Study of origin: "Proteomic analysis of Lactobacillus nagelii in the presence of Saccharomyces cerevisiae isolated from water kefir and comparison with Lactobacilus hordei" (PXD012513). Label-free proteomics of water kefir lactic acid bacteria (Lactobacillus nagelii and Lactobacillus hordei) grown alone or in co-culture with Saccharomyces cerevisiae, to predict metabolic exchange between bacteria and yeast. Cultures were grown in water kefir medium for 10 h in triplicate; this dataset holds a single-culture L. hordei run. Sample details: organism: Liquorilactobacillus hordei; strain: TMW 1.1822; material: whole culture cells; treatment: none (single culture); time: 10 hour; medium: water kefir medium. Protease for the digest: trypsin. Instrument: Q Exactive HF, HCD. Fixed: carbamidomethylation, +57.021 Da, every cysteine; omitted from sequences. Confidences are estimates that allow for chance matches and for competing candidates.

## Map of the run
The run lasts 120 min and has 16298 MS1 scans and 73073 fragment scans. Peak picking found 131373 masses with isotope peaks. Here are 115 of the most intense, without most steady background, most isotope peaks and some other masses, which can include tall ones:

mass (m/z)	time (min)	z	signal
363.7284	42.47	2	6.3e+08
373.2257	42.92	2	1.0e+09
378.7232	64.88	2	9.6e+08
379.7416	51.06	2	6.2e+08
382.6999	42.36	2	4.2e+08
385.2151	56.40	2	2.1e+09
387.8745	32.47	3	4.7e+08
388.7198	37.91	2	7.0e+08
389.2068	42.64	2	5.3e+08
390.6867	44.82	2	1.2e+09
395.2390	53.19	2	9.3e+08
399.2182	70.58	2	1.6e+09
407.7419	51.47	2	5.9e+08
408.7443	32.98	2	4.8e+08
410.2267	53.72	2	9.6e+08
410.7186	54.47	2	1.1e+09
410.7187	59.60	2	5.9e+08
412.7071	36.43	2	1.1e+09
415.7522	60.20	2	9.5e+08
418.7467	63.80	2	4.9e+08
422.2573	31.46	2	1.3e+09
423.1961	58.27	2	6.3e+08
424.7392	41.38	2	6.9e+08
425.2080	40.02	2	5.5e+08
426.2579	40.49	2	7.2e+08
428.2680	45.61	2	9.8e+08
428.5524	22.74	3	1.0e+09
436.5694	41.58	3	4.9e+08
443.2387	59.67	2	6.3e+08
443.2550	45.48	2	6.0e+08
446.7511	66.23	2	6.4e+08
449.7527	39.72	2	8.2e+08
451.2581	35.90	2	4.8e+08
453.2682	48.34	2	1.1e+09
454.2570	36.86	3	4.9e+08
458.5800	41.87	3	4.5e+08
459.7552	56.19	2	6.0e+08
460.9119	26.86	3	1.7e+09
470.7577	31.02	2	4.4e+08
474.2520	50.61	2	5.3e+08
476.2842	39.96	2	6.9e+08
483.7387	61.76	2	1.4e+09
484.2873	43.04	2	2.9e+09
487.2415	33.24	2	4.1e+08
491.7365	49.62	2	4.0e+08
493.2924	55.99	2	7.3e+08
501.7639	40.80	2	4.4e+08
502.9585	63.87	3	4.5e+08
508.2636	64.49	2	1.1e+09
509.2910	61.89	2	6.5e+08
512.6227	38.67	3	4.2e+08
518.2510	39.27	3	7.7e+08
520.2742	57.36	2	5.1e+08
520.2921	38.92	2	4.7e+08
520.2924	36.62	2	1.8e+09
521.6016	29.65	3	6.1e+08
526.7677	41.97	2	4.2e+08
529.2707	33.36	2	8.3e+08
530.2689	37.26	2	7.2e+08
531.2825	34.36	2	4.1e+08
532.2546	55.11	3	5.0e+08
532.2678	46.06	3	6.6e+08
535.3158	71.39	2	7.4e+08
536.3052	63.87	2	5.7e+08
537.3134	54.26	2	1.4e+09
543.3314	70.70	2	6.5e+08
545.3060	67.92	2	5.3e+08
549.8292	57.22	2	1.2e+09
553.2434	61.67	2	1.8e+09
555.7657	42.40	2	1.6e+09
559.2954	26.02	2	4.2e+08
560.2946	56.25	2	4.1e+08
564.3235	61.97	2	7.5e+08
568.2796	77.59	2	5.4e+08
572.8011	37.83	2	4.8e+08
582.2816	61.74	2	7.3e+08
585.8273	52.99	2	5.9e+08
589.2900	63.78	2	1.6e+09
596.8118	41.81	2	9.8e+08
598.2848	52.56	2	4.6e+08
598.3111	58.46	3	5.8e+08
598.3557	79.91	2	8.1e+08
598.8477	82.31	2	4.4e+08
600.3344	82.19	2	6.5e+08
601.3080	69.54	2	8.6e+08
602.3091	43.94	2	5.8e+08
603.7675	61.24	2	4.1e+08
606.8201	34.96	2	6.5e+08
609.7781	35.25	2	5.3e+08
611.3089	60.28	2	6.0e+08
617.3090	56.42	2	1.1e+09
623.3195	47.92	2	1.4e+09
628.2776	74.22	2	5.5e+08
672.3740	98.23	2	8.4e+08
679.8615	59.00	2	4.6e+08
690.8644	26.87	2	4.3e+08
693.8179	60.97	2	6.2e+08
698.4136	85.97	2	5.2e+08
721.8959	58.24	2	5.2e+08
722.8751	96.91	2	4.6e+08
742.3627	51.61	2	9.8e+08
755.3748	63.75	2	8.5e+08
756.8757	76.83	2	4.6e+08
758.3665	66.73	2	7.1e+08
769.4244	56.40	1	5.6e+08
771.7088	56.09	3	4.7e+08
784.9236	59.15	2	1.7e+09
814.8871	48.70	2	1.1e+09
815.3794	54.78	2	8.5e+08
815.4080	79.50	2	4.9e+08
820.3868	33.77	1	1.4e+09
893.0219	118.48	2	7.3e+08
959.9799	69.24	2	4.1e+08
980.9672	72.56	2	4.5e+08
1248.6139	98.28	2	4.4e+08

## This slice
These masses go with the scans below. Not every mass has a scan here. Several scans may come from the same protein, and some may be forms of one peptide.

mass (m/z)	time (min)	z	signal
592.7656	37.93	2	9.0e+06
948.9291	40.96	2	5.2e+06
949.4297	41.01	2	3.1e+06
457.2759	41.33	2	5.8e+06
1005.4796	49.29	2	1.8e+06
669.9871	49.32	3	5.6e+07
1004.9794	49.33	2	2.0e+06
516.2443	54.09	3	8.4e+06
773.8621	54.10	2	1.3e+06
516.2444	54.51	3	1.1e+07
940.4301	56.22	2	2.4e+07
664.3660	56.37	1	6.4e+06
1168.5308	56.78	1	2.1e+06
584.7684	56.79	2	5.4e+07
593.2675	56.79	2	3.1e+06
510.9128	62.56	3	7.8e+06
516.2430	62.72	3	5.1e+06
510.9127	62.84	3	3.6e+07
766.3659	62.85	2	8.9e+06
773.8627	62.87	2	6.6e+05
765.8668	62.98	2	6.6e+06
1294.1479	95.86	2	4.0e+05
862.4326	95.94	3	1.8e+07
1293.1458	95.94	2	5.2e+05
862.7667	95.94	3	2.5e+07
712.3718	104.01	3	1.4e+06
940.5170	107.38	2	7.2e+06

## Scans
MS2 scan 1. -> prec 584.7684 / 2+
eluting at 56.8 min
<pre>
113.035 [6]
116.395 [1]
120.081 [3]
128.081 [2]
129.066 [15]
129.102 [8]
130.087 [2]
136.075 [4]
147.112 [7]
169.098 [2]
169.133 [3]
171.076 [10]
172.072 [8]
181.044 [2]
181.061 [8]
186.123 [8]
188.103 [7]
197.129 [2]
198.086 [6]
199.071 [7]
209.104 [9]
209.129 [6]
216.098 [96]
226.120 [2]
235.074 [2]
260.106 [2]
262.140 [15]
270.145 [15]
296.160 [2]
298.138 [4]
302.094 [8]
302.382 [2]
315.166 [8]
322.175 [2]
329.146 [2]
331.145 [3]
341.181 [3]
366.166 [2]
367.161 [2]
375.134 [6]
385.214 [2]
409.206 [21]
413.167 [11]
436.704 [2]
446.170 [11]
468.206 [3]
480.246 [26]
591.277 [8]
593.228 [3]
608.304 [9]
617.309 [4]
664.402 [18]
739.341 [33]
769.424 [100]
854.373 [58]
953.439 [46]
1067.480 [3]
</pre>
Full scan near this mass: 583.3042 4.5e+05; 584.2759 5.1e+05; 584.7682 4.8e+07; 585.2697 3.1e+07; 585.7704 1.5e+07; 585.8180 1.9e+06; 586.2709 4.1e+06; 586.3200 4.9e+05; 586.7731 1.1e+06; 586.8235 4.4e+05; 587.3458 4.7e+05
Peptide call: TNVDMQAFDK
Probability: 0.99
Not ruled out: -
Source protein: GMP synthase [glutamine-hydrolyzing] (guaA, A0A3S6QRI0, Liquorilactobacillus hordei)
Annotation: 216.098 is b2 | 854.373 is y7 | 953.439 is y8 | 739.341 is y6 | 480.246 is y4 | 409.206 is y3 | 262.140 is y2 | 413.167 is b4-17 | 446.170 is int(DMQA) | 608.304 is y5 | 315.166 is b3 | 129.102 is y1-18 | 591.277 is y5-17 | 147.112 is y1 | 188.103 is a2 | 199.071 is b2-17 | 198.086 is b2-18 | 375.134 is int(DMQ) | 298.138 is b3-17 | 331.145 is int(MQA) | 1067.480 is y9 | 120.081 is F immonium | 130.087 is y1-17 | 329.146 is int(NVD) | 260.106 is int(MQ)

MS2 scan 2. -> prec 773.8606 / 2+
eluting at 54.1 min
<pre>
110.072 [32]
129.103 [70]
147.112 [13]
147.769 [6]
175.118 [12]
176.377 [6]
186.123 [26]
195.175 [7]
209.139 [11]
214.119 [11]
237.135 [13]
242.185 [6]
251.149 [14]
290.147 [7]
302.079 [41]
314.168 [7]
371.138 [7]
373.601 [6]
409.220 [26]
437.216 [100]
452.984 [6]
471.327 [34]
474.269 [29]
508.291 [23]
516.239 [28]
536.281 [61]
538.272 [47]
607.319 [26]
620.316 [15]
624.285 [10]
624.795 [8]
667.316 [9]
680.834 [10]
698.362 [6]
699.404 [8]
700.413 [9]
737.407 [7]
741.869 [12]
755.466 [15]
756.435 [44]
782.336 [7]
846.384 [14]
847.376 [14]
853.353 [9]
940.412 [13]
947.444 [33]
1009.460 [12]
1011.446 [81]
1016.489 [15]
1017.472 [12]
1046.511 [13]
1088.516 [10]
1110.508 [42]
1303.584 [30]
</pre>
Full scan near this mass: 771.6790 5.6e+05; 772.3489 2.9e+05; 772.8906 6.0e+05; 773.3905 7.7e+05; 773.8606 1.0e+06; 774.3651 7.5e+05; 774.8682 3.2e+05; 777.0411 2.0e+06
Peptide call: ADIHVASADEPM[Oxidation]FK
Probability: 0.99
Not ruled out: -
Source protein: GMP synthase [glutamine-hydrolyzing] (guaA, A0A3S6QRI0, Liquorilactobacillus hordei)
Annotation: 437.216 is b4 | 1011.446 is y9 | 129.103 is y1-18 | 536.281 is b5 | 538.272 is y4 | 1110.508 is y10 | 947.444 is y9-64 | 110.072 is H immonium | 474.269 is y4-64 | 607.319 is b6 | 409.220 is a4 | 508.291 is a5 | 251.149 is int(IH) | 237.135 is int(HV) | 147.112 is y1 | 940.412 is y8 | 1046.511 is y10-64 | 741.869 is prec-64^2 | 1009.460 is b10 | 209.139 is int(HV-28) | 680.834 is y12^2 | 624.285 is y11^2 | 1088.516 is b11-18 | 667.316 is y5 | 782.336 is y6

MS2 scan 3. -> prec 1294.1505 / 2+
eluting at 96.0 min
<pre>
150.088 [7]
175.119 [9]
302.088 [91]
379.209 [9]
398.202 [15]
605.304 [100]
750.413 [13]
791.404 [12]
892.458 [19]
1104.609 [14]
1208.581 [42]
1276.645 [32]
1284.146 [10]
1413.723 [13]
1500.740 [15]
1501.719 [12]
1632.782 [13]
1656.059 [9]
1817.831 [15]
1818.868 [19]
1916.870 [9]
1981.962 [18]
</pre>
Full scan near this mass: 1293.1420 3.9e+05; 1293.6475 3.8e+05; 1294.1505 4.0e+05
Peptide call: GLPATQTVWMSHGDLVTSVPEGFR at M+2
Probability: 0.90
Not ruled out: -
Source protein: GMP synthase [glutamine-hydrolyzing] (guaA, A0A3S6QRI0, Liquorilactobacillus hordei)
Annotation: 605.304 is y5 | 1276.645 is y12 | 892.458 is y8 | 1817.831 is y16 | 1500.740 is y14 | 398.202 is int(PATQ) | 1104.609 is y10 | 750.413 is b8-18 | 1413.723 is y13 | 791.404 is y7 | 1284.146 is prec-18^2 | 175.119 is y1 | 379.209 is y3

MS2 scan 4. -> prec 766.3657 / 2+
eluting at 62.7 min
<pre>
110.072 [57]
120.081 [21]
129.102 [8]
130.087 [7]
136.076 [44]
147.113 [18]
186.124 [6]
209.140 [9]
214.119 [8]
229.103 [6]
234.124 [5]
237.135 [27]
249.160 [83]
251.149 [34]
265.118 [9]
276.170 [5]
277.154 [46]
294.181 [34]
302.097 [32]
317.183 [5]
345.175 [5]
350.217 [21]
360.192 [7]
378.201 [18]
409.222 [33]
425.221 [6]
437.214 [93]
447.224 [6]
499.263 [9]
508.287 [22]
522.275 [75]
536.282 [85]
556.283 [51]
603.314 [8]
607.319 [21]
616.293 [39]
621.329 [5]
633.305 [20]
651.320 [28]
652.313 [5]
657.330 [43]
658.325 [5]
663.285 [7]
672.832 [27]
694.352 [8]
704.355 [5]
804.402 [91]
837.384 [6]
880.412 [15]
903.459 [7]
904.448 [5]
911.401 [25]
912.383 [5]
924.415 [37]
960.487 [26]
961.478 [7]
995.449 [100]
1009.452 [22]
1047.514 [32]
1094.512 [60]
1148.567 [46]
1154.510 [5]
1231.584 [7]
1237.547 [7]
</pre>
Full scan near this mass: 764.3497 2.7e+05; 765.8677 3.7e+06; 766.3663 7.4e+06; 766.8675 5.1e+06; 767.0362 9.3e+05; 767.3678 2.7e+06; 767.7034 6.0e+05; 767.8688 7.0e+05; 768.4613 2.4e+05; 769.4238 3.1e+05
Peptide call: ADIHVASADEPMFK at M+1
Probability: 0.99
Not ruled out: -
Source protein: GMP synthase [glutamine-hydrolyzing] (guaA, A0A3S6QRI0, Liquorilactobacillus hordei)
Annotation: 995.449 is y9 | 437.214 is b4 | 536.282 is b5 | 522.275 is y4 | 1094.512 is y10 | 110.072 is H immonium | 277.154 is y2-17 | 616.293 is y11^2 | 924.415 is y8 | 294.181 is y2 | 251.149 is int(IH) | 409.222 is a4 | 651.320 is y5 | 672.832 is y12^2 | 237.135 is int(HV) | 508.287 is a5 | 1009.452 is b10 | 607.319 is b6 | 350.217 is int(IHV) | 120.081 is F immonium | 633.305 is y5-18 | 147.113 is y1 | 880.412 is b9 | 209.140 is int(HV-28) | 694.352 is b7 | 129.102 is y1-18 | 1231.584 is y11 | 130.087 is y1-17 | 1237.547 is b12 | 837.384 is y7 | 425.221 is y3 | 276.170 is y2-18

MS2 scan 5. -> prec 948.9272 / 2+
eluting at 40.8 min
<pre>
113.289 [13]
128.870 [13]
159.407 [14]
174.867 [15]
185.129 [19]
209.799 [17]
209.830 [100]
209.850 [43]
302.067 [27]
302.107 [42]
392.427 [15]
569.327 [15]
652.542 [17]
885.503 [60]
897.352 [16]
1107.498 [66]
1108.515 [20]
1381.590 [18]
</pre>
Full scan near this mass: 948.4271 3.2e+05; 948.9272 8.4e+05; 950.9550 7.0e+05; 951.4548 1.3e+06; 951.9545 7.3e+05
Peptide call: IAATSANCPISAM[Oxidation]SNDEK at M+1
Probability: 0.60
Not ruled out: -
Source protein: GMP synthase [glutamine-hydrolyzing] (guaA, A0A3S6QRI0, Liquorilactobacillus hordei), if the peptide is right
Annotation: 1107.498 is y10 | 185.129 is b2 | 1381.590 is y12 | 897.352 is y8

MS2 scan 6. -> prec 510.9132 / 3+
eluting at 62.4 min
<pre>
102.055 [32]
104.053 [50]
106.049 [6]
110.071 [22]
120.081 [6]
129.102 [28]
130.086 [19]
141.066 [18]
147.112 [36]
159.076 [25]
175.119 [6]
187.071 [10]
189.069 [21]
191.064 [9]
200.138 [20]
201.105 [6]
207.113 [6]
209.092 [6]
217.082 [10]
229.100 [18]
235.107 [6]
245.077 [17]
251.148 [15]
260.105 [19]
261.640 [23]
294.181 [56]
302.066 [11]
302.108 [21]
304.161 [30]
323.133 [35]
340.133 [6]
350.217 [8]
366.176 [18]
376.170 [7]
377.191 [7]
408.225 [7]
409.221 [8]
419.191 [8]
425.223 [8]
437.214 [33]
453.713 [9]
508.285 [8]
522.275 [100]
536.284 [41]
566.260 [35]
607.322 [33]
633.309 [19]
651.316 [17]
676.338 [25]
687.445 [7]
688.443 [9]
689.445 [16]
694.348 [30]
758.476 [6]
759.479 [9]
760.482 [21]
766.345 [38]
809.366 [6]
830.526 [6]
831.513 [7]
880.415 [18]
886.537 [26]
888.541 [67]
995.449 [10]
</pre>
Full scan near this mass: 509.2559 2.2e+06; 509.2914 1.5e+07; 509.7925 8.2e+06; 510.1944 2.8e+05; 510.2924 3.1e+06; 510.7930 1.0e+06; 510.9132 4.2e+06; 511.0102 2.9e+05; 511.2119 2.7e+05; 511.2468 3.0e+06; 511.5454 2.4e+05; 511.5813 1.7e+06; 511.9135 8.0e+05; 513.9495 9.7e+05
Compared with scan 2, this peptide measures about 15.99 Da lighter. The peaks in common include scan 2's b4, b5, b6 and y1. Moved by the same mass: that scan's y4 to 522.275, y5 to 651.316, y6 to 766.345, y9 to 995.449.
Peptide call: ADIHVASADEPMFK
Probability: 0.99
Not ruled out: -
Source protein: GMP synthase [glutamine-hydrolyzing] (guaA, A0A3S6QRI0, Liquorilactobacillus hordei)
Annotation: 522.275 is y4 | 294.181 is y2 | 104.053 is M immonium | 536.284 is b5 | 766.345 is y6 | 147.112 is y1 | 437.214 is b4 | 607.322 is b6 | 102.055 is E immonium | 694.348 is b7 | 304.161 is b6^2 | 129.102 is y1-18 | 676.338 is b7-18 | 159.076 is a2 | 261.640 is y4^2 | 110.071 is H immonium | 633.309 is y5-18 | 130.086 is y1-17 | 366.176 is int(DIH) | 880.415 is b9 | 229.100 is int(PM) | 651.316 is y5 | 245.077 is int(DE) | 251.148 is int(IH) | 995.449 is y9 | 187.071 is b2 | 217.082 is int(DE-28) | 350.217 is int(IHV) | 425.223 is y3 | 508.285 is a5 | 409.221 is a4 | 419.191 is y7^2 | 376.170 is int(PMF) | 201.105 is int(PM-28) | 120.081 is F immonium

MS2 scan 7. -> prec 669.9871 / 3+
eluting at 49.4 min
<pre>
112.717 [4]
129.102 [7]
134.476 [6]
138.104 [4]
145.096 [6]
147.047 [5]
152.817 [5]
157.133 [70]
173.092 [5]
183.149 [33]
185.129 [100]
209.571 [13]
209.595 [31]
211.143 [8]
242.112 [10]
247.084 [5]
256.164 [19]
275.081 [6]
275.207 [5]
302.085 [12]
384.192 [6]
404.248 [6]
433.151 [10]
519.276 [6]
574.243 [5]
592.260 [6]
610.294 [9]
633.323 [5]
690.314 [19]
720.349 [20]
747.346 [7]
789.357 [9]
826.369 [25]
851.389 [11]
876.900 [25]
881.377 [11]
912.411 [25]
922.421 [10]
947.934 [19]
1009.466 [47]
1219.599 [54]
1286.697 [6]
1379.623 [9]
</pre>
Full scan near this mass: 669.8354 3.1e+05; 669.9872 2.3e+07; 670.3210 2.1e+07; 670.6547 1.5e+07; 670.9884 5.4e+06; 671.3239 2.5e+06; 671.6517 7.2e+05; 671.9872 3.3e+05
Peptide call: IAATSANCPISAMSNDEKK
Probability: 0.99
Not ruled out: -
Source protein: GMP synthase [glutamine-hydrolyzing] (guaA, A0A3S6QRI0, Liquorilactobacillus hordei)
Annotation: 185.129 is b2 | 157.133 is a2 | 1219.599 is y11 | 1009.466 is y9 | 183.149 is int(PI-28) | 876.900 is y16^2 | 826.369 is y15^2 | 912.411 is y17^2 | 720.349 is y6 | 947.934 is y18^2 | 256.164 is b3 | 690.314 is y12^2 | 851.389 is y7 | 433.151 is int(SANC) | 922.421 is y8 | 610.294 is y11^2 | 1379.623 is y12 | 789.357 is b8 | 211.143 is int(PI) | 129.102 is y1-18 | 747.346 is y13^2 | 275.081 is int(NC) | 404.248 is y3 | 145.096 is int(AT-28) | 519.276 is y4 | 173.092 is int(AT) | 275.207 is y2 | 247.084 is int(NC-28) | 633.323 is y5

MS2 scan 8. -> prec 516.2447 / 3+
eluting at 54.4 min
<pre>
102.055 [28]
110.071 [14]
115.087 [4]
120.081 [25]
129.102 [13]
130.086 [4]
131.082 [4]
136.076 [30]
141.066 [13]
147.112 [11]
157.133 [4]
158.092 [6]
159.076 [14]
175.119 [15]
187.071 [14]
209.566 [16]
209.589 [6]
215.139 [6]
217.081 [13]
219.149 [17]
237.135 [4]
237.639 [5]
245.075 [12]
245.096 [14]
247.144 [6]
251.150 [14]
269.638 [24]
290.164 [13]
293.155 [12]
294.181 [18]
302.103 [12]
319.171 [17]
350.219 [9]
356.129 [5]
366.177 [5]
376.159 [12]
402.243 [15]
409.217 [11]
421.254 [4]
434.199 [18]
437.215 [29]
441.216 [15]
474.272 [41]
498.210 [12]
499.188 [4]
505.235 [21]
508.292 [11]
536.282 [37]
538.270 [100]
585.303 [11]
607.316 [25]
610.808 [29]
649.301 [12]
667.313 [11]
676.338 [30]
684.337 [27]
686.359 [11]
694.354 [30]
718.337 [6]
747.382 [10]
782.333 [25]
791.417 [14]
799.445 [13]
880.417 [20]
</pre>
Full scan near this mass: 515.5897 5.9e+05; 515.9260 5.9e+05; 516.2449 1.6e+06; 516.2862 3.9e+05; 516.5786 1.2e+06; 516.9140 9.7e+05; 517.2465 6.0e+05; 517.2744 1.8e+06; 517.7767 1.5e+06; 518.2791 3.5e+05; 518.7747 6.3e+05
Same neutral mass as scan 2, in a different charge state and at about the same time. Recurring here: scan 2's b4, b5, b6, y1, y4, y5 and y6.
Peptide call: ADIHVASADEPM[Oxidation]FK
Probability: 0.99
Not ruled out: -
Source protein: GMP synthase [glutamine-hydrolyzing] (guaA, A0A3S6QRI0, Liquorilactobacillus hordei)
Annotation: 538.270 is y4 | 474.272 is y4-64 | 536.282 is b5 | 694.354 is b7 | 676.338 is b7-18 | 437.215 is b4 | 102.055 is E immonium | 782.333 is y6 | 120.081 is F immonium | 607.316 is b6 | 269.638 is y4^2 | 505.235 is b10^2 | 880.417 is b9 | 294.181 is y2 | 441.216 is y3 | 159.076 is a2 | 245.096 is int(PM[Oxidation]) | 187.071 is b2 | 110.071 is H immonium | 251.150 is int(IH) | 217.081 is int(DE-28) | 129.102 is y1-18 | 245.075 is int(DE) | 649.301 is y5-18 | 667.313 is y5 | 147.112 is y1 | 409.217 is a4 | 747.382 is b8-18 | 350.219 is int(IHV) | 718.337 is y6-64 | 237.639 is y4-64^2 | 366.177 is int(DIH) | 130.086 is y1-17 | 421.254 is int(IHVA) | 237.135 is int(HV)

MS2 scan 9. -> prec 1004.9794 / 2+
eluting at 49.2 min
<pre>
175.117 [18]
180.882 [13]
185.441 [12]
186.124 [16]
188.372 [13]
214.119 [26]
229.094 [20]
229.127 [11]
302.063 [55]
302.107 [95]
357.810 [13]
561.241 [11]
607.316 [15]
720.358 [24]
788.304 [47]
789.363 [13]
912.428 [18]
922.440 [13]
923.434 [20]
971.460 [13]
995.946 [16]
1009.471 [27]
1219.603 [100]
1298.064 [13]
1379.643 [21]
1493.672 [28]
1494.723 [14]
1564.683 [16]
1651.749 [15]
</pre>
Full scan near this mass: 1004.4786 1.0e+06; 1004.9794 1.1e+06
Peptide call: IAATSANCPISAMSNDEKK at M+1
Probability: 0.99
Not ruled out: -
Source protein: GMP synthase [glutamine-hydrolyzing] (guaA, A0A3S6QRI0, Liquorilactobacillus hordei)
Annotation: 1219.603 is y11 | 1493.672 is y13 | 1009.471 is y9 | 720.358 is y6 | 1379.643 is y12 | 912.428 is y17^2 | 1651.749 is y15 | 922.440 is y8 | 789.363 is b8

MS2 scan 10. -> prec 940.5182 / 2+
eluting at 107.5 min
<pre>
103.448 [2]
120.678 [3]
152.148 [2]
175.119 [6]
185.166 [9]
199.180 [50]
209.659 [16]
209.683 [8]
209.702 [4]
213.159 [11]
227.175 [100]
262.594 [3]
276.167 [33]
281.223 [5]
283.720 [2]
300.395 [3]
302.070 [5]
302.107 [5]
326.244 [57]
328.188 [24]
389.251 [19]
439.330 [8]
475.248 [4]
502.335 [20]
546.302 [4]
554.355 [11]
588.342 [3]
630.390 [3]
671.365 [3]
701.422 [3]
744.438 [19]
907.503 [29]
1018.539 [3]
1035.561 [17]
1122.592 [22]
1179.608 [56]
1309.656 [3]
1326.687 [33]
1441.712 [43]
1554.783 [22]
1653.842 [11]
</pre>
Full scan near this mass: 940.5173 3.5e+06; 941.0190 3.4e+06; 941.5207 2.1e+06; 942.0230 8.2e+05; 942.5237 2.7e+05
Peptide call: IIVLDFGSQYNQLITR
Probability: 0.99
Not ruled out: -
Source protein: GMP synthase [glutamine-hydrolyzing] (guaA, A0A3S6QRI0, Liquorilactobacillus hordei)
Annotation: 227.175 is b2 | 326.244 is b3 | 1179.608 is y10 | 199.180 is a2 | 1441.712 is y12 | 276.167 is y2 | 1326.687 is y11 | 907.503 is y7 | 328.188 is int(VLD) | 1122.592 is y9 | 1554.783 is y13 | 502.335 is y4 | 744.438 is y6 | 389.251 is y3 | 1035.561 is y8 | 554.355 is b5 | 213.159 is int(IV) | 185.166 is int(IV-28) | 439.330 is b4 | 175.119 is y1 | 1309.656 is y11-17 | 1018.539 is y8-17 | 630.390 is y5 | 701.422 is b6

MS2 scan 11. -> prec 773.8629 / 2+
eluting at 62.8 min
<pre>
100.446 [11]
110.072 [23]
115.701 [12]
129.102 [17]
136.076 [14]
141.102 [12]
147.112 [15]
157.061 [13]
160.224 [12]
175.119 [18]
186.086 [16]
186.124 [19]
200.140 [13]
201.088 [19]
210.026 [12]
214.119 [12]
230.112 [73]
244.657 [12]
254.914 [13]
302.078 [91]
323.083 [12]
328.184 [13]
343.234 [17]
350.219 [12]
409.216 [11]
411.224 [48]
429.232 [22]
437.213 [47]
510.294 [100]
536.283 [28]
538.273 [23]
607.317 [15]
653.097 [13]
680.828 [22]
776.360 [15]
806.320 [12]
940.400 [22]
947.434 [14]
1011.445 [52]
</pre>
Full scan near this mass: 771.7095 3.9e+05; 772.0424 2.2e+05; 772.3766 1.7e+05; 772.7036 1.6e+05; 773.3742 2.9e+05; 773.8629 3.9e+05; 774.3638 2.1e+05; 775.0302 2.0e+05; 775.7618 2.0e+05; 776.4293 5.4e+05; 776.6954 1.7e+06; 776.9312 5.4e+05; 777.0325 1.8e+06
The same neutral mass as scan 8, in a different charge state, but 8 min later. The peaks in common include scan 8's b4, b5, b6, y1 and y4.
Peptide call: ADIHVASADEPM[Oxidation]FK
Probability: 0.90
Not ruled out: -
Source protein: GMP synthase [glutamine-hydrolyzing] (guaA, A0A3S6QRI0, Liquorilactobacillus hordei)
Annotation: 230.112 is int(ASA) | 1011.445 is y9 | 437.213 is b4 | 536.283 is b5 | 538.273 is y4 | 110.072 is H immonium | 940.400 is y8 | 680.828 is y12^2 | 129.102 is y1-18 | 607.317 is b6 | 147.112 is y1 | 350.219 is int(IHV) | 409.216 is a4

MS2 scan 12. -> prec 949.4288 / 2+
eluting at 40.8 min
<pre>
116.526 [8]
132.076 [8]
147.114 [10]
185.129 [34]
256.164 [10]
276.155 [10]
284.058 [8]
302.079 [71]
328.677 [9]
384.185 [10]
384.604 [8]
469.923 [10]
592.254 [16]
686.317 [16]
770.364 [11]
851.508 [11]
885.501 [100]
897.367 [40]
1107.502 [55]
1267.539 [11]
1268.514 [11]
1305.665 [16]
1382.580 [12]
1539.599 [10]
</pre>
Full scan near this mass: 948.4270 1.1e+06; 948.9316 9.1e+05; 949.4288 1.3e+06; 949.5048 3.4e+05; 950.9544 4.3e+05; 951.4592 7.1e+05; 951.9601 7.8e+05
Peptide call: IAATSANCPISAM[Oxidation]SNDEK at M+2
Probability: 0.85
Not ruled out: -
Source protein: GMP synthase [glutamine-hydrolyzing] (guaA, A0A3S6QRI0, Liquorilactobacillus hordei)
Annotation: 1107.502 is y10 | 897.367 is y8 | 185.129 is b2 | 592.254 is y5 | 1267.539 is y11 | 276.155 is y2 | 147.114 is y1 | 256.164 is b3

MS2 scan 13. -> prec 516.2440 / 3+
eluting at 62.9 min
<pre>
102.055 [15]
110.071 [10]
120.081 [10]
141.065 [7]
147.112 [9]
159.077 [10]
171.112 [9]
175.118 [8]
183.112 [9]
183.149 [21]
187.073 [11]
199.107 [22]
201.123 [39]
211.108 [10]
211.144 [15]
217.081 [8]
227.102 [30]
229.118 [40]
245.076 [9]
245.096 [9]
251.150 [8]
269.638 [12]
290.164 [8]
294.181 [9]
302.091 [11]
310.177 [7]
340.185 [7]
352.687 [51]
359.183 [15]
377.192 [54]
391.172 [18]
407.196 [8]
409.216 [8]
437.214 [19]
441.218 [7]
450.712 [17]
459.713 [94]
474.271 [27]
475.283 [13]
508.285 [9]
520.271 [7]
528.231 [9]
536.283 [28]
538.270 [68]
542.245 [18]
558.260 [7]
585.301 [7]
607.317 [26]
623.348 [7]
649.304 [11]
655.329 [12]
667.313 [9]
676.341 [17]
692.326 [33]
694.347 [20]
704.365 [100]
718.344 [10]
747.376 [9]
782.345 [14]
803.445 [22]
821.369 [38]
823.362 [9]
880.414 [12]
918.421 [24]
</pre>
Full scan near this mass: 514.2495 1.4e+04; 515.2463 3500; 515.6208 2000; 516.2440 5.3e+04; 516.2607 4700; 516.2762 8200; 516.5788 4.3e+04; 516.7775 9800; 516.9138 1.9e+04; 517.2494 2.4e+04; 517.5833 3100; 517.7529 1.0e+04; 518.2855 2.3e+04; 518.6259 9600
The same neutral mass as scan 11, in a different charge state and at about the same time. Shared peaks include scan 11's b4, b5, b6, y1 and y4.
Peptide call: ADIHVASADEPM[Oxidation]FK
Probability: 0.99
Not ruled out: -
Source protein: GMP synthase [glutamine-hydrolyzing] (guaA, A0A3S6QRI0, Liquorilactobacillus hordei)
Annotation: 538.270 is y4 | 536.283 is b5 | 474.271 is y4-64 | 607.317 is b6 | 694.347 is b7 | 437.214 is b4 | 676.341 is b7-18 | 102.055 is E immonium | 782.345 is y6 | 880.414 is b9 | 269.638 is y4^2 | 649.304 is y5-18 | 187.073 is b2 | 120.081 is F immonium | 110.071 is H immonium | 718.344 is y6-64 | 159.077 is a2 | 294.181 is y2 | 147.112 is y1 | 667.313 is y5 | 747.376 is b8-18 | 508.285 is a5 | 441.218 is y3

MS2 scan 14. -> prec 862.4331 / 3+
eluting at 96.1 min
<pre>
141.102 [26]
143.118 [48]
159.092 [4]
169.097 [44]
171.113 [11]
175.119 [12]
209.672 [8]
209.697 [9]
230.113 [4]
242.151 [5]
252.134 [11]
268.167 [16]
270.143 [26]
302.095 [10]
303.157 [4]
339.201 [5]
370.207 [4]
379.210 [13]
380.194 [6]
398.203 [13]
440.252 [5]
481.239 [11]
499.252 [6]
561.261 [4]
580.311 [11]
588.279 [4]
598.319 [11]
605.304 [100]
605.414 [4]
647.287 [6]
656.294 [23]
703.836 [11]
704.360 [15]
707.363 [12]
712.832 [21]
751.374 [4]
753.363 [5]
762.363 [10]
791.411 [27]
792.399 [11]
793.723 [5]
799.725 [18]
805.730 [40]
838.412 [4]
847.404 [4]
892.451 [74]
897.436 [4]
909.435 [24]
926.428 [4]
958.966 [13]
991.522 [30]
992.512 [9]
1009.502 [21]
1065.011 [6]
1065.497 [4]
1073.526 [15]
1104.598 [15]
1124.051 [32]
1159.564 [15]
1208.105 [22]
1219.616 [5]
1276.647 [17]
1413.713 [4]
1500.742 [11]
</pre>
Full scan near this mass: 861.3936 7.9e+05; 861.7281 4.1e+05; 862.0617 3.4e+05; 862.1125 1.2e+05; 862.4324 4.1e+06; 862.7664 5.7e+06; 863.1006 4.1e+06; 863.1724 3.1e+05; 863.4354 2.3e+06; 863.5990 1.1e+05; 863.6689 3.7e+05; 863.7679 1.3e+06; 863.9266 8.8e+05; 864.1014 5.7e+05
Peptide call: GLPATQTVWMSHGDLVTSVPEGFR
Probability: 0.99
Not ruled out: -
Source protein: GMP synthase [glutamine-hydrolyzing] (guaA, A0A3S6QRI0, Liquorilactobacillus hordei)
Annotation: 605.304 is y5 | 892.451 is y8 | 143.118 is a2 | 169.097 is int(PA) | 805.730 is y22^3 | 1124.051 is y20^2 | 991.522 is y9 | 791.411 is y7 | 141.102 is int(PA-28) | 270.143 is int(PAT) | 909.435 is y16^2 | 1208.105 is y22^2 | 1009.502 is y18^2 | 1276.647 is y12 | 268.167 is b3 | 1104.598 is y10 | 1073.526 is y19^2 | 1159.564 is y21^2 | 704.360 is y6 | 398.203 is int(PATQ) | 379.210 is y3 | 958.966 is y17^2 | 707.363 is y13^2 | 175.119 is y1 | 252.134 is int(PAT-18) | 1500.742 is y14 | 171.113 is b2 | 598.319 is int(PATQTV) | 1065.011 is y19-17^2 | 499.252 is int(PATQT) | 440.252 is b5 | 1219.616 is y11 | 339.201 is b4 | 588.279 is y5-17 | 230.113 is int(TQ) | 1413.713 is y13 | 159.092 is W immonium | 838.412 is b16-18^2 | 303.157 is y5^2

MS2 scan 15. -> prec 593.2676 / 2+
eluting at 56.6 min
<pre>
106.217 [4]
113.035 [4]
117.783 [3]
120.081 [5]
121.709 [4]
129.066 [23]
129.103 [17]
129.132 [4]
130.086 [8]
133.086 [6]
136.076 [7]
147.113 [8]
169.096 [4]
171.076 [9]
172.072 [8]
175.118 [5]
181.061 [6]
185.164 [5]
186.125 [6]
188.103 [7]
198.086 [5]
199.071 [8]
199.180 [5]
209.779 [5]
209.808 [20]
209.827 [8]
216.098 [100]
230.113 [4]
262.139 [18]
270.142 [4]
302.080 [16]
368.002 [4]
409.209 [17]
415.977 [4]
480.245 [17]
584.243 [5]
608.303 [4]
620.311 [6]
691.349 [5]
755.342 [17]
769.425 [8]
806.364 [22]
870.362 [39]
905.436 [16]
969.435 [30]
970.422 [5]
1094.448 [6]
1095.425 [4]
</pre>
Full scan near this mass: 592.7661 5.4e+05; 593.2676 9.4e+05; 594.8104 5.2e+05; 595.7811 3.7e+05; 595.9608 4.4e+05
Peptide call: TNVDM[Oxidation]QAFDK at M+1
Probability: 0.99
Not ruled out: -
Source protein: GMP synthase [glutamine-hydrolyzing] (guaA, A0A3S6QRI0, Liquorilactobacillus hordei)
Annotation: 216.098 is b2 | 870.362 is y7 | 969.435 is y8 | 806.364 is y7-64 | 262.139 is y2 | 409.209 is y3 | 480.245 is y4 | 755.342 is y6 | 129.103 is y1-18 | 905.436 is y8-64 | 147.113 is y1 | 130.086 is y1-17 | 199.071 is b2-17 | 188.103 is a2 | 198.086 is b2-18 | 120.081 is F immonium | 608.303 is y5

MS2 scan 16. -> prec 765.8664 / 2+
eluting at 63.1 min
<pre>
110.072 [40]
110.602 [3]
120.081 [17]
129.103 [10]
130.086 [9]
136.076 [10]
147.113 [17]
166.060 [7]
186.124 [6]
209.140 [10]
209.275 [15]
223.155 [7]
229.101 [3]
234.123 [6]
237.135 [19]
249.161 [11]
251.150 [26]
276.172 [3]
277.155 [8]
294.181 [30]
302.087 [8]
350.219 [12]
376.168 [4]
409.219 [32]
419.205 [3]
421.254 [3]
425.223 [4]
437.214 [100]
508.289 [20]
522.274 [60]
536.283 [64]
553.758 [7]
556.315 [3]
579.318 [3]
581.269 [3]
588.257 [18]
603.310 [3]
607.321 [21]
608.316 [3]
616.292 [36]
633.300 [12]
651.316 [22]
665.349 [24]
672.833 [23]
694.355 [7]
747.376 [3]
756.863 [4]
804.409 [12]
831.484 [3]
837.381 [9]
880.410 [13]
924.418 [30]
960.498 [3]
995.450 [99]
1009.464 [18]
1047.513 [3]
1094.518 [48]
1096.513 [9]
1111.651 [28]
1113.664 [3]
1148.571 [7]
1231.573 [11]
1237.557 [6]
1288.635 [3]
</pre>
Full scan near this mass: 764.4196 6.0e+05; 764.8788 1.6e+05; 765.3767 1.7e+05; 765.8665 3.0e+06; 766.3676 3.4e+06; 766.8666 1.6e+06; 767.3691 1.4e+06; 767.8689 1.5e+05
Same neutral mass as scan 6, in a different charge state. The peaks in common include scan 6's b7, b9, y1, y2, y3, y4, y5 and y9.
Peptide call: ADIHVASADEPMFK
Probability: 0.99
Not ruled out: -
Source protein: GMP synthase [glutamine-hydrolyzing] (guaA, A0A3S6QRI0, Liquorilactobacillus hordei)
Annotation: 437.214 is b4 | 995.450 is y9 | 536.283 is b5 | 522.274 is y4 | 1094.518 is y10 | 110.072 is H immonium | 616.292 is y11^2 | 409.219 is a4 | 294.181 is y2 | 924.418 is y8 | 251.150 is int(IH) | 672.833 is y12^2 | 651.316 is y5 | 607.321 is b6 | 508.289 is a5 | 237.135 is int(HV) | 1009.464 is b10 | 147.113 is y1 | 120.081 is F immonium | 880.410 is b9 | 350.219 is int(IHV) | 633.300 is y5-18 | 1231.573 is y11 | 209.140 is int(HV-28) | 129.103 is y1-18 | 837.381 is y7 | 130.086 is y1-17 | 277.155 is y2-17 | 694.355 is b7 | 553.758 is b11^2 | 223.155 is int(IH-28) | 1237.557 is b12 | 376.168 is int(PMF) | 756.863 is prec-18^2 | 425.223 is y3 | 229.101 is int(PM) | 747.376 is b8-18 | 276.172 is y2-18 | 421.254 is int(IHVA) | 419.205 is b4-18

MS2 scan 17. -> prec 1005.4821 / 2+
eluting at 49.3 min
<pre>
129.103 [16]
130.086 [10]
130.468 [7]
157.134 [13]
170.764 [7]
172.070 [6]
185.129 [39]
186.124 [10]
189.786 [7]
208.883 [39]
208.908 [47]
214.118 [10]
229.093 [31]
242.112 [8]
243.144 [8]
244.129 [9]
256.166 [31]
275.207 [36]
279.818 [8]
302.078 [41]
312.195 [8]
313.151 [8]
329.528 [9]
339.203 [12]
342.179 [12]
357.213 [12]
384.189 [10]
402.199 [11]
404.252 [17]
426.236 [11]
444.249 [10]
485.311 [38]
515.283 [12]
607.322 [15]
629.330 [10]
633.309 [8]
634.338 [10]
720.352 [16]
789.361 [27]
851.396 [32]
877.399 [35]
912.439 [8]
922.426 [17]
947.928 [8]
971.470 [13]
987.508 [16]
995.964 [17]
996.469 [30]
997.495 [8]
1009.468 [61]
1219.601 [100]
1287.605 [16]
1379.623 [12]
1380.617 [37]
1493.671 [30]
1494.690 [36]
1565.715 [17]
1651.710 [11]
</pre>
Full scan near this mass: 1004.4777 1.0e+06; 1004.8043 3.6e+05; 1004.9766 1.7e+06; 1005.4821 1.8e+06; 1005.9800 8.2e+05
Peptide call: IAATSANCPISAMSNDEKK at M+2
Probability: 0.99
Not ruled out: -
Source protein: GMP synthase [glutamine-hydrolyzing] (guaA, A0A3S6QRI0, Liquorilactobacillus hordei)
Annotation: 1219.601 is y11 | 1009.468 is y9 | 185.129 is b2 | 1380.617 is y12 M+1 | 275.207 is y2 | 851.396 is y7 | 256.166 is b3 | 996.469 is prec-17^2 M+1 | 1493.671 is y13 | 789.361 is b8 | 404.252 is y3 | 922.426 is y8 | 995.964 is prec-17^2 | 720.352 is y6 | 129.103 is y1-18 | 157.134 is a2 | 339.203 is b4-18 | 515.283 is b6 | 1379.623 is y12 | 357.213 is b4 | 426.236 is b5-18 | 1651.710 is y15 | 629.330 is b7 | 130.086 is y1-17 | 444.249 is b5 | 244.129 is int(AAT) | 633.309 is y5 | 947.928 is y18^2

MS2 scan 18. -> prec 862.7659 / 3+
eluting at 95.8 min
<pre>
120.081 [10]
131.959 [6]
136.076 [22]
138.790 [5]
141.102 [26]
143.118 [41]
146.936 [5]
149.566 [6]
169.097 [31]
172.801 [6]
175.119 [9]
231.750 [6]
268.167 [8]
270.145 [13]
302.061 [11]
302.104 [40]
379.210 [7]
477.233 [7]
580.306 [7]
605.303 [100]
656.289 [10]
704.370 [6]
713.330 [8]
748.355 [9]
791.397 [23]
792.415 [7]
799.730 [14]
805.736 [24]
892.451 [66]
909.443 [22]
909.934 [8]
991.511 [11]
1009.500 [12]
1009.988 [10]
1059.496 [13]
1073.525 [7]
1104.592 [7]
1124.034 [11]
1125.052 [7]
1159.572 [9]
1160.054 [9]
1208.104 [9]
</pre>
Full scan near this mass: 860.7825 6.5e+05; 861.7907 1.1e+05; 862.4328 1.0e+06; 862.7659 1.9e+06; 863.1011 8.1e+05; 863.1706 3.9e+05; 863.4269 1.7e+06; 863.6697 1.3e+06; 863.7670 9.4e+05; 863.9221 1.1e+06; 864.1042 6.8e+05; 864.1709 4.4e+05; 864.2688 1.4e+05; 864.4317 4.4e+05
Peptide call: GLPATQTVWMSHGDLVTSVPEGFR at M+1
Probability: 0.99
Not ruled out: -
Source protein: GMP synthase [glutamine-hydrolyzing] (guaA, A0A3S6QRI0, Liquorilactobacillus hordei)
Annotation: 605.303 is y5 | 892.451 is y8 | 143.118 is a2 | 169.097 is int(PA) | 141.102 is int(PA-28) | 805.736 is y22^3 | 791.397 is y7 | 909.443 is y16^2 | 270.145 is int(PAT) | 1009.500 is y18^2 | 991.511 is y9 | 1124.034 is y20^2 | 120.081 is F immonium | 1208.104 is y22^2 | 1159.572 is y21^2 | 175.119 is y1 | 268.167 is b3 | 379.210 is y3 | 1073.525 is y19^2 | 1104.592 is y10 | 704.370 is y6

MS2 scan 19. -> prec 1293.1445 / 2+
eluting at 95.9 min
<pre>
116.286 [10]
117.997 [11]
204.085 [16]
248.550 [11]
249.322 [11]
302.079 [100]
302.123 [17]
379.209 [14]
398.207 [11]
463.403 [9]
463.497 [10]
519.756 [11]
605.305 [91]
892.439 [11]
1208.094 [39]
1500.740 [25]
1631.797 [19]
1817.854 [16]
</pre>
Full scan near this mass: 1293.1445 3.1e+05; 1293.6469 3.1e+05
Same neutral mass as scan 14, in a different charge state and at about the same time. Recurring here: that scan's y3, y5, y8, y14 and y22^2.
Peptide call: GLPATQTVWMSHGDLVTSVPEGFR
Probability: 0.90
Not ruled out: -
Source protein: GMP synthase [glutamine-hydrolyzing] (guaA, A0A3S6QRI0, Liquorilactobacillus hordei)
Annotation: 605.305 is y5 | 1208.094 is y22^2 | 1500.740 is y14 | 1631.797 is y15 | 1817.854 is y16 | 379.209 is y3 | 892.439 is y8 | 398.207 is int(PATQ)

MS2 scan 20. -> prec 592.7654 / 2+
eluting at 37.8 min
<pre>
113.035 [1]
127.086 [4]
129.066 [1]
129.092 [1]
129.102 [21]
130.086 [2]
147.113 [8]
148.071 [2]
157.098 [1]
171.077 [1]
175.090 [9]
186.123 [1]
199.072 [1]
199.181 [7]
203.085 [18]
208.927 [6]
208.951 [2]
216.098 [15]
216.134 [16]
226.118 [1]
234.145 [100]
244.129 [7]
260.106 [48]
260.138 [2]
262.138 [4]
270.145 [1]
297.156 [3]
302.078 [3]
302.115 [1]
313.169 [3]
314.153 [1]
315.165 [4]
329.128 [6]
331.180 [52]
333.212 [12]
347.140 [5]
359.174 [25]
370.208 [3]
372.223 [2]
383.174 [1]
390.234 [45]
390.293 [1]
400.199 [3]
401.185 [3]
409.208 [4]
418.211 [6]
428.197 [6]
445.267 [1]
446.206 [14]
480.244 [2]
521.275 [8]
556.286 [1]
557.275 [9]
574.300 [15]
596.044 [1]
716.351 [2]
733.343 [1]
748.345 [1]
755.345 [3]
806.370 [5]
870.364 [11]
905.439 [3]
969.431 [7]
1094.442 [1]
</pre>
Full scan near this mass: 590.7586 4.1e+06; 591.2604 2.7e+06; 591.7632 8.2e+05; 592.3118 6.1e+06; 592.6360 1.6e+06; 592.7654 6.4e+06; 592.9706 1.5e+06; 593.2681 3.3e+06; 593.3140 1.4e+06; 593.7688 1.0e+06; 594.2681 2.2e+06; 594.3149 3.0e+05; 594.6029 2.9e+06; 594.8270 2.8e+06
Against scan 1, the neutral mass is about 15.99 Da heavier. Shared peaks include that scan's b2, b3, y1, y2, y3 and y4. Shifted by that mass: scan 1's y6 to 755.345, y7 to 870.364, y8 to 969.431.
Peptide call: TNVDM[Oxidation]QAFDK
Probability: 0.90
Not ruled out: -
Source protein: GMP synthase [glutamine-hydrolyzing] (guaA, A0A3S6QRI0, Liquorilactobacillus hordei)
Annotation: 129.102 is y1-18 | 216.098 is b2 | 870.364 is y7 | 147.113 is y1 | 244.129 is y2-18 | 969.431 is y8 | 806.370 is y7-64 | 262.138 is y2 | 315.165 is b3 | 409.208 is y3 | 297.156 is b3-18 | 905.439 is y8-64 | 755.345 is y6 | 130.086 is y1-17 | 480.244 is y4 | 199.072 is b2-17

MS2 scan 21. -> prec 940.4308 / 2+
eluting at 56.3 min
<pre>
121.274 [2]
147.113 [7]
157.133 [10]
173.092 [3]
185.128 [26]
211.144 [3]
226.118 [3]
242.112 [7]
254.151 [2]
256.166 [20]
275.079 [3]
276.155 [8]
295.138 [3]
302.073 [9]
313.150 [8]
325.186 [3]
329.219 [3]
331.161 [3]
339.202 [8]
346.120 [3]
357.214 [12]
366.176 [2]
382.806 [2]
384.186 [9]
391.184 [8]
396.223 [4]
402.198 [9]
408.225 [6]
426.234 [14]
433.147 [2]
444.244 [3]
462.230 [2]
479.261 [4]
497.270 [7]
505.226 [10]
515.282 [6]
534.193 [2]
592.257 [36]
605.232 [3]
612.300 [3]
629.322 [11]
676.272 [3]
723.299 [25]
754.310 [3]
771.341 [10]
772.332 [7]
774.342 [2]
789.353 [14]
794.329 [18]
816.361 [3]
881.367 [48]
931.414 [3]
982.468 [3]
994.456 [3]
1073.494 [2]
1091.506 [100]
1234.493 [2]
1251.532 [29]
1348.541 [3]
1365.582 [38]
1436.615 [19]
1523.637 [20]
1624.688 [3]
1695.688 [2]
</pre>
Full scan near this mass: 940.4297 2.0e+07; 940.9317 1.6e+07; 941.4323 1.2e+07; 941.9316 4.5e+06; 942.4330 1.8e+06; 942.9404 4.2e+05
Against scan 7, this peptide measures about 128.09 Da lighter. The peaks in common include scan 7's b2, b3 and b8. Moved by the same mass: that scan's y2 to 147.113 (y1 here), y3 to 276.155 (y2 here), y4 to 391.184 (y3 here), y5 to 505.226 (y4 here), y6 to 592.257 (y5 here).
Peptide call: IAATSANCPISAMSNDEK
Probability: 0.99
Not ruled out: -
Source protein: GMP synthase [glutamine-hydrolyzing] (guaA, A0A3S6QRI0, Liquorilactobacillus hordei)
Annotation: 1091.506 is y10 | 881.367 is y8 | 1365.582 is y12 | 592.257 is y5 | 1251.532 is y11 | 185.128 is b2 | 723.299 is y6 | 256.166 is b3 | 1523.637 is y14 | 1436.615 is y13 | 794.329 is y7 | 426.234 is b5-18 | 789.353 is b8 | 357.214 is b4 | 629.322 is b7 | 505.226 is y4 | 157.133 is a2 | 771.341 is b8-18 | 276.155 is y2 | 391.184 is y3 | 339.202 is b4-18 | 497.270 is b6-18 | 772.332 is b8-17 | 147.113 is y1 | 515.282 is b6 | 329.219 is a4 | 994.456 is y9 | 931.414 is prec-18^2 | 1624.688 is y15 | 173.092 is int(AT) | 444.244 is b5 | 612.300 is b7-17 | 275.079 is int(NC) | 211.144 is int(PI) | 331.161 is int(AATS) | 982.468 is b10-17 | 1348.541 is y12-17 | 346.120 is int(ANC) | 1234.493 is y11-17 | 1073.494 is y10-18 | 433.147 is int(SANC)

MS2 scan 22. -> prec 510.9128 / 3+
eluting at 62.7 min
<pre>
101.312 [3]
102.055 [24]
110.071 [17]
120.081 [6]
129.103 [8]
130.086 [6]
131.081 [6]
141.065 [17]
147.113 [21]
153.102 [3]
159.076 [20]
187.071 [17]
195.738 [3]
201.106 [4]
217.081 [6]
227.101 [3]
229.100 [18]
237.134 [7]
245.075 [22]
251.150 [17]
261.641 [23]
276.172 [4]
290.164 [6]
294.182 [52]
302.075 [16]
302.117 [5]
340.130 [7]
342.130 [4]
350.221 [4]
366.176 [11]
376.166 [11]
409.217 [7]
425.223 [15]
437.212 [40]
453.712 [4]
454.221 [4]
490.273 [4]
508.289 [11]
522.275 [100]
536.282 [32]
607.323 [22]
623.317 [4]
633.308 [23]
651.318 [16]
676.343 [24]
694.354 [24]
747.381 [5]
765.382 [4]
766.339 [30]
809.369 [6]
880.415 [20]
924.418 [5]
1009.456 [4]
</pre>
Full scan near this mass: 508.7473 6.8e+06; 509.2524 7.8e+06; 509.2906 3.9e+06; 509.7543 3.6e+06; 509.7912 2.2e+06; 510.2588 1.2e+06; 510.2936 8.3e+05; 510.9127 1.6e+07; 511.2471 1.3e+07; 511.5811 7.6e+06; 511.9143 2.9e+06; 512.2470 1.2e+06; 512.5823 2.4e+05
The same precursor as scan 6 and at about the same time. Recurring here: scan 6's b9, y1, y2, y3, y4, y4^2, y5 and y6.
Peptide call: ADIHVASADEPMFK
Probability: 0.99
Not ruled out: -
Source protein: GMP synthase [glutamine-hydrolyzing] (guaA, A0A3S6QRI0, Liquorilactobacillus hordei)
Annotation: 522.275 is y4 | 294.182 is y2 | 437.212 is b4 | 536.282 is b5 | 766.339 is y6 | 694.354 is b7 | 676.343 is b7-18 | 102.055 is E immonium | 633.308 is y5-18 | 261.641 is y4^2 | 607.323 is b6 | 245.075 is int(DE) | 147.113 is y1 | 159.076 is a2 | 880.415 is b9 | 229.100 is int(PM) | 110.071 is H immonium | 187.071 is b2 | 251.150 is int(IH) | 651.318 is y5 | 425.223 is y3 | 366.176 is int(DIH) | 376.166 is int(PMF) | 508.289 is a5 | 129.103 is y1-18 | 409.217 is a4 | 237.134 is int(HV) | 130.086 is y1-17 | 120.081 is F immonium | 217.081 is int(DE-28) | 924.418 is y8 | 747.381 is b8-18 | 350.221 is int(IHV) | 201.106 is int(PM-28) | 453.712 is y8-18^2 | 765.382 is b8 | 342.130 is int(DEP) | 1009.456 is b10 | 276.172 is y2-18 | 227.101 is int(EP)

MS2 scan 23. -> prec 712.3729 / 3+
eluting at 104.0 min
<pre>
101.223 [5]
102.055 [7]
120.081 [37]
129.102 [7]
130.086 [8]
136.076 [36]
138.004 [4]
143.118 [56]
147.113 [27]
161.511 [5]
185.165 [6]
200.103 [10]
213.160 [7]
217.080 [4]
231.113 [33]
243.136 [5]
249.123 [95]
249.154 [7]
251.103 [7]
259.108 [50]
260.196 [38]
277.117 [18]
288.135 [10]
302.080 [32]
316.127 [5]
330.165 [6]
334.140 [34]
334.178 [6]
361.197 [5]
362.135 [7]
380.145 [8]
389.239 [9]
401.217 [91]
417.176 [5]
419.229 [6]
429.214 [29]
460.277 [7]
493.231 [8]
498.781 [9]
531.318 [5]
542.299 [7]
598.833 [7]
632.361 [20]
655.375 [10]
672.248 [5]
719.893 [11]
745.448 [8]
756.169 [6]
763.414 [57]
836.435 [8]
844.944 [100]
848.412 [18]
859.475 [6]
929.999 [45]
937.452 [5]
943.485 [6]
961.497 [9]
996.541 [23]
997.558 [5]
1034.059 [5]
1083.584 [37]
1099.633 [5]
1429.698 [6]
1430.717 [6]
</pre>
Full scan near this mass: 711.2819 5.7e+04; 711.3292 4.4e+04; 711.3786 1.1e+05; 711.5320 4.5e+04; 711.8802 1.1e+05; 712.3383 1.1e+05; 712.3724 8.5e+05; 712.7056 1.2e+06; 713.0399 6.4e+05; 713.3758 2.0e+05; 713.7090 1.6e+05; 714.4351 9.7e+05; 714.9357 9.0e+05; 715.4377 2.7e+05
Peptide call: EFGIYSELLSHNLTAAEIK
Probability: 0.99
Not ruled out: -
Source protein: GMP synthase [glutamine-hydrolyzing] (guaA, A0A3S6QRI0, Liquorilactobacillus hordei)
Annotation: 844.944 is y15^2 | 249.123 is a2 | 763.414 is y14^2 | 259.108 is b2-18 | 929.999 is y17^2 | 260.196 is y2 | 1083.584 is y10 | 120.081 is F immonium | 136.076 is Y immonium | 334.140 is b3 | 429.214 is b4-18 | 147.113 is y1 | 996.541 is y9 | 632.361 is y6 | 277.117 is b2 | 719.893 is y13^2 | 655.375 is y12^2 | 498.781 is y9^2 | 389.239 is y3 | 380.145 is int(YSE) | 745.448 is y7 | 836.435 is y15-17^2 | 493.231 is int(IYSE) | 130.086 is y1-17 | 102.055 is a1 | 598.833 is y11^2 | 251.103 is int(YS) | 129.102 is y1-18 | 542.299 is y10^2 | 460.277 is y4 | 362.135 is int(YSE-18) | 330.165 is int(SEL) | 859.475 is y8 | 334.178 is int(GIY) | 316.127 is b3-18 | 243.136 is int(EL) | 531.318 is y5 | 217.080 is int(SE)

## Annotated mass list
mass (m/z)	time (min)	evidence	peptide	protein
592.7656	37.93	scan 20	TNVDM[Oxidation]QAFDK	guaA
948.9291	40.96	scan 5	IAATSANCPISAM[Oxidation]SNDEK at M+1 (uncertain)	guaA, if the peptide is right
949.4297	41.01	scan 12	IAATSANCPISAM[Oxidation]SNDEK at M+2	guaA
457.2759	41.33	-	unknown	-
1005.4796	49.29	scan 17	IAATSANCPISAMSNDEKK at M+2	guaA
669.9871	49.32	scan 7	IAATSANCPISAMSNDEKK	guaA
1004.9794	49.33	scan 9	IAATSANCPISAMSNDEKK at M+1	guaA
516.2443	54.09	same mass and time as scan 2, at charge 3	ADIHVASADEPM[Oxidation]FK	guaA
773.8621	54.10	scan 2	ADIHVASADEPM[Oxidation]FK	guaA
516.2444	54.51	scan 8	ADIHVASADEPM[Oxidation]FK	guaA
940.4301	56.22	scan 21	IAATSANCPISAMSNDEK	guaA
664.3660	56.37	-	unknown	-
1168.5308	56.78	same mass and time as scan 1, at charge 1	TNVDMQAFDK	guaA
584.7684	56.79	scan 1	TNVDMQAFDK	guaA
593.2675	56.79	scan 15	TNVDM[Oxidation]QAFDK at M+1	guaA
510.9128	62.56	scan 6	ADIHVASADEPMFK	guaA
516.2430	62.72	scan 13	ADIHVASADEPM[Oxidation]FK	guaA
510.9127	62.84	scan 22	ADIHVASADEPMFK	guaA
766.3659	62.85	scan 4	ADIHVASADEPMFK at M+1	guaA
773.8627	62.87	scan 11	ADIHVASADEPM[Oxidation]FK	guaA
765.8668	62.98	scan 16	ADIHVASADEPMFK	guaA
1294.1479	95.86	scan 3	GLPATQTVWMSHGDLVTSVPEGFR at M+2	guaA
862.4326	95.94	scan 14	GLPATQTVWMSHGDLVTSVPEGFR	guaA
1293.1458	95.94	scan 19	GLPATQTVWMSHGDLVTSVPEGFR	guaA
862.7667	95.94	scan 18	GLPATQTVWMSHGDLVTSVPEGFR at M+1	guaA
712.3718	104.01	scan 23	EFGIYSELLSHNLTAAEIK	guaA
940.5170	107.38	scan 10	IIVLDFGSQYNQLITR	guaA

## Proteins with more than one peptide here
- Scans 1, 2, 3, 4, 6, 7, 8, 9, 10, 11, 12, 13, 14, 15, 16, 17, 18, 19, 20, 21, 22 and 23: 7 peptides of GMP synthase [glutamine-hydrolyzing] (guaA, A0A3S6QRI0, Liquorilactobacillus hordei). These scans cover residues 2-27, 31-49 and 113-169 of its 517 residues. Scan 5 may belong here too.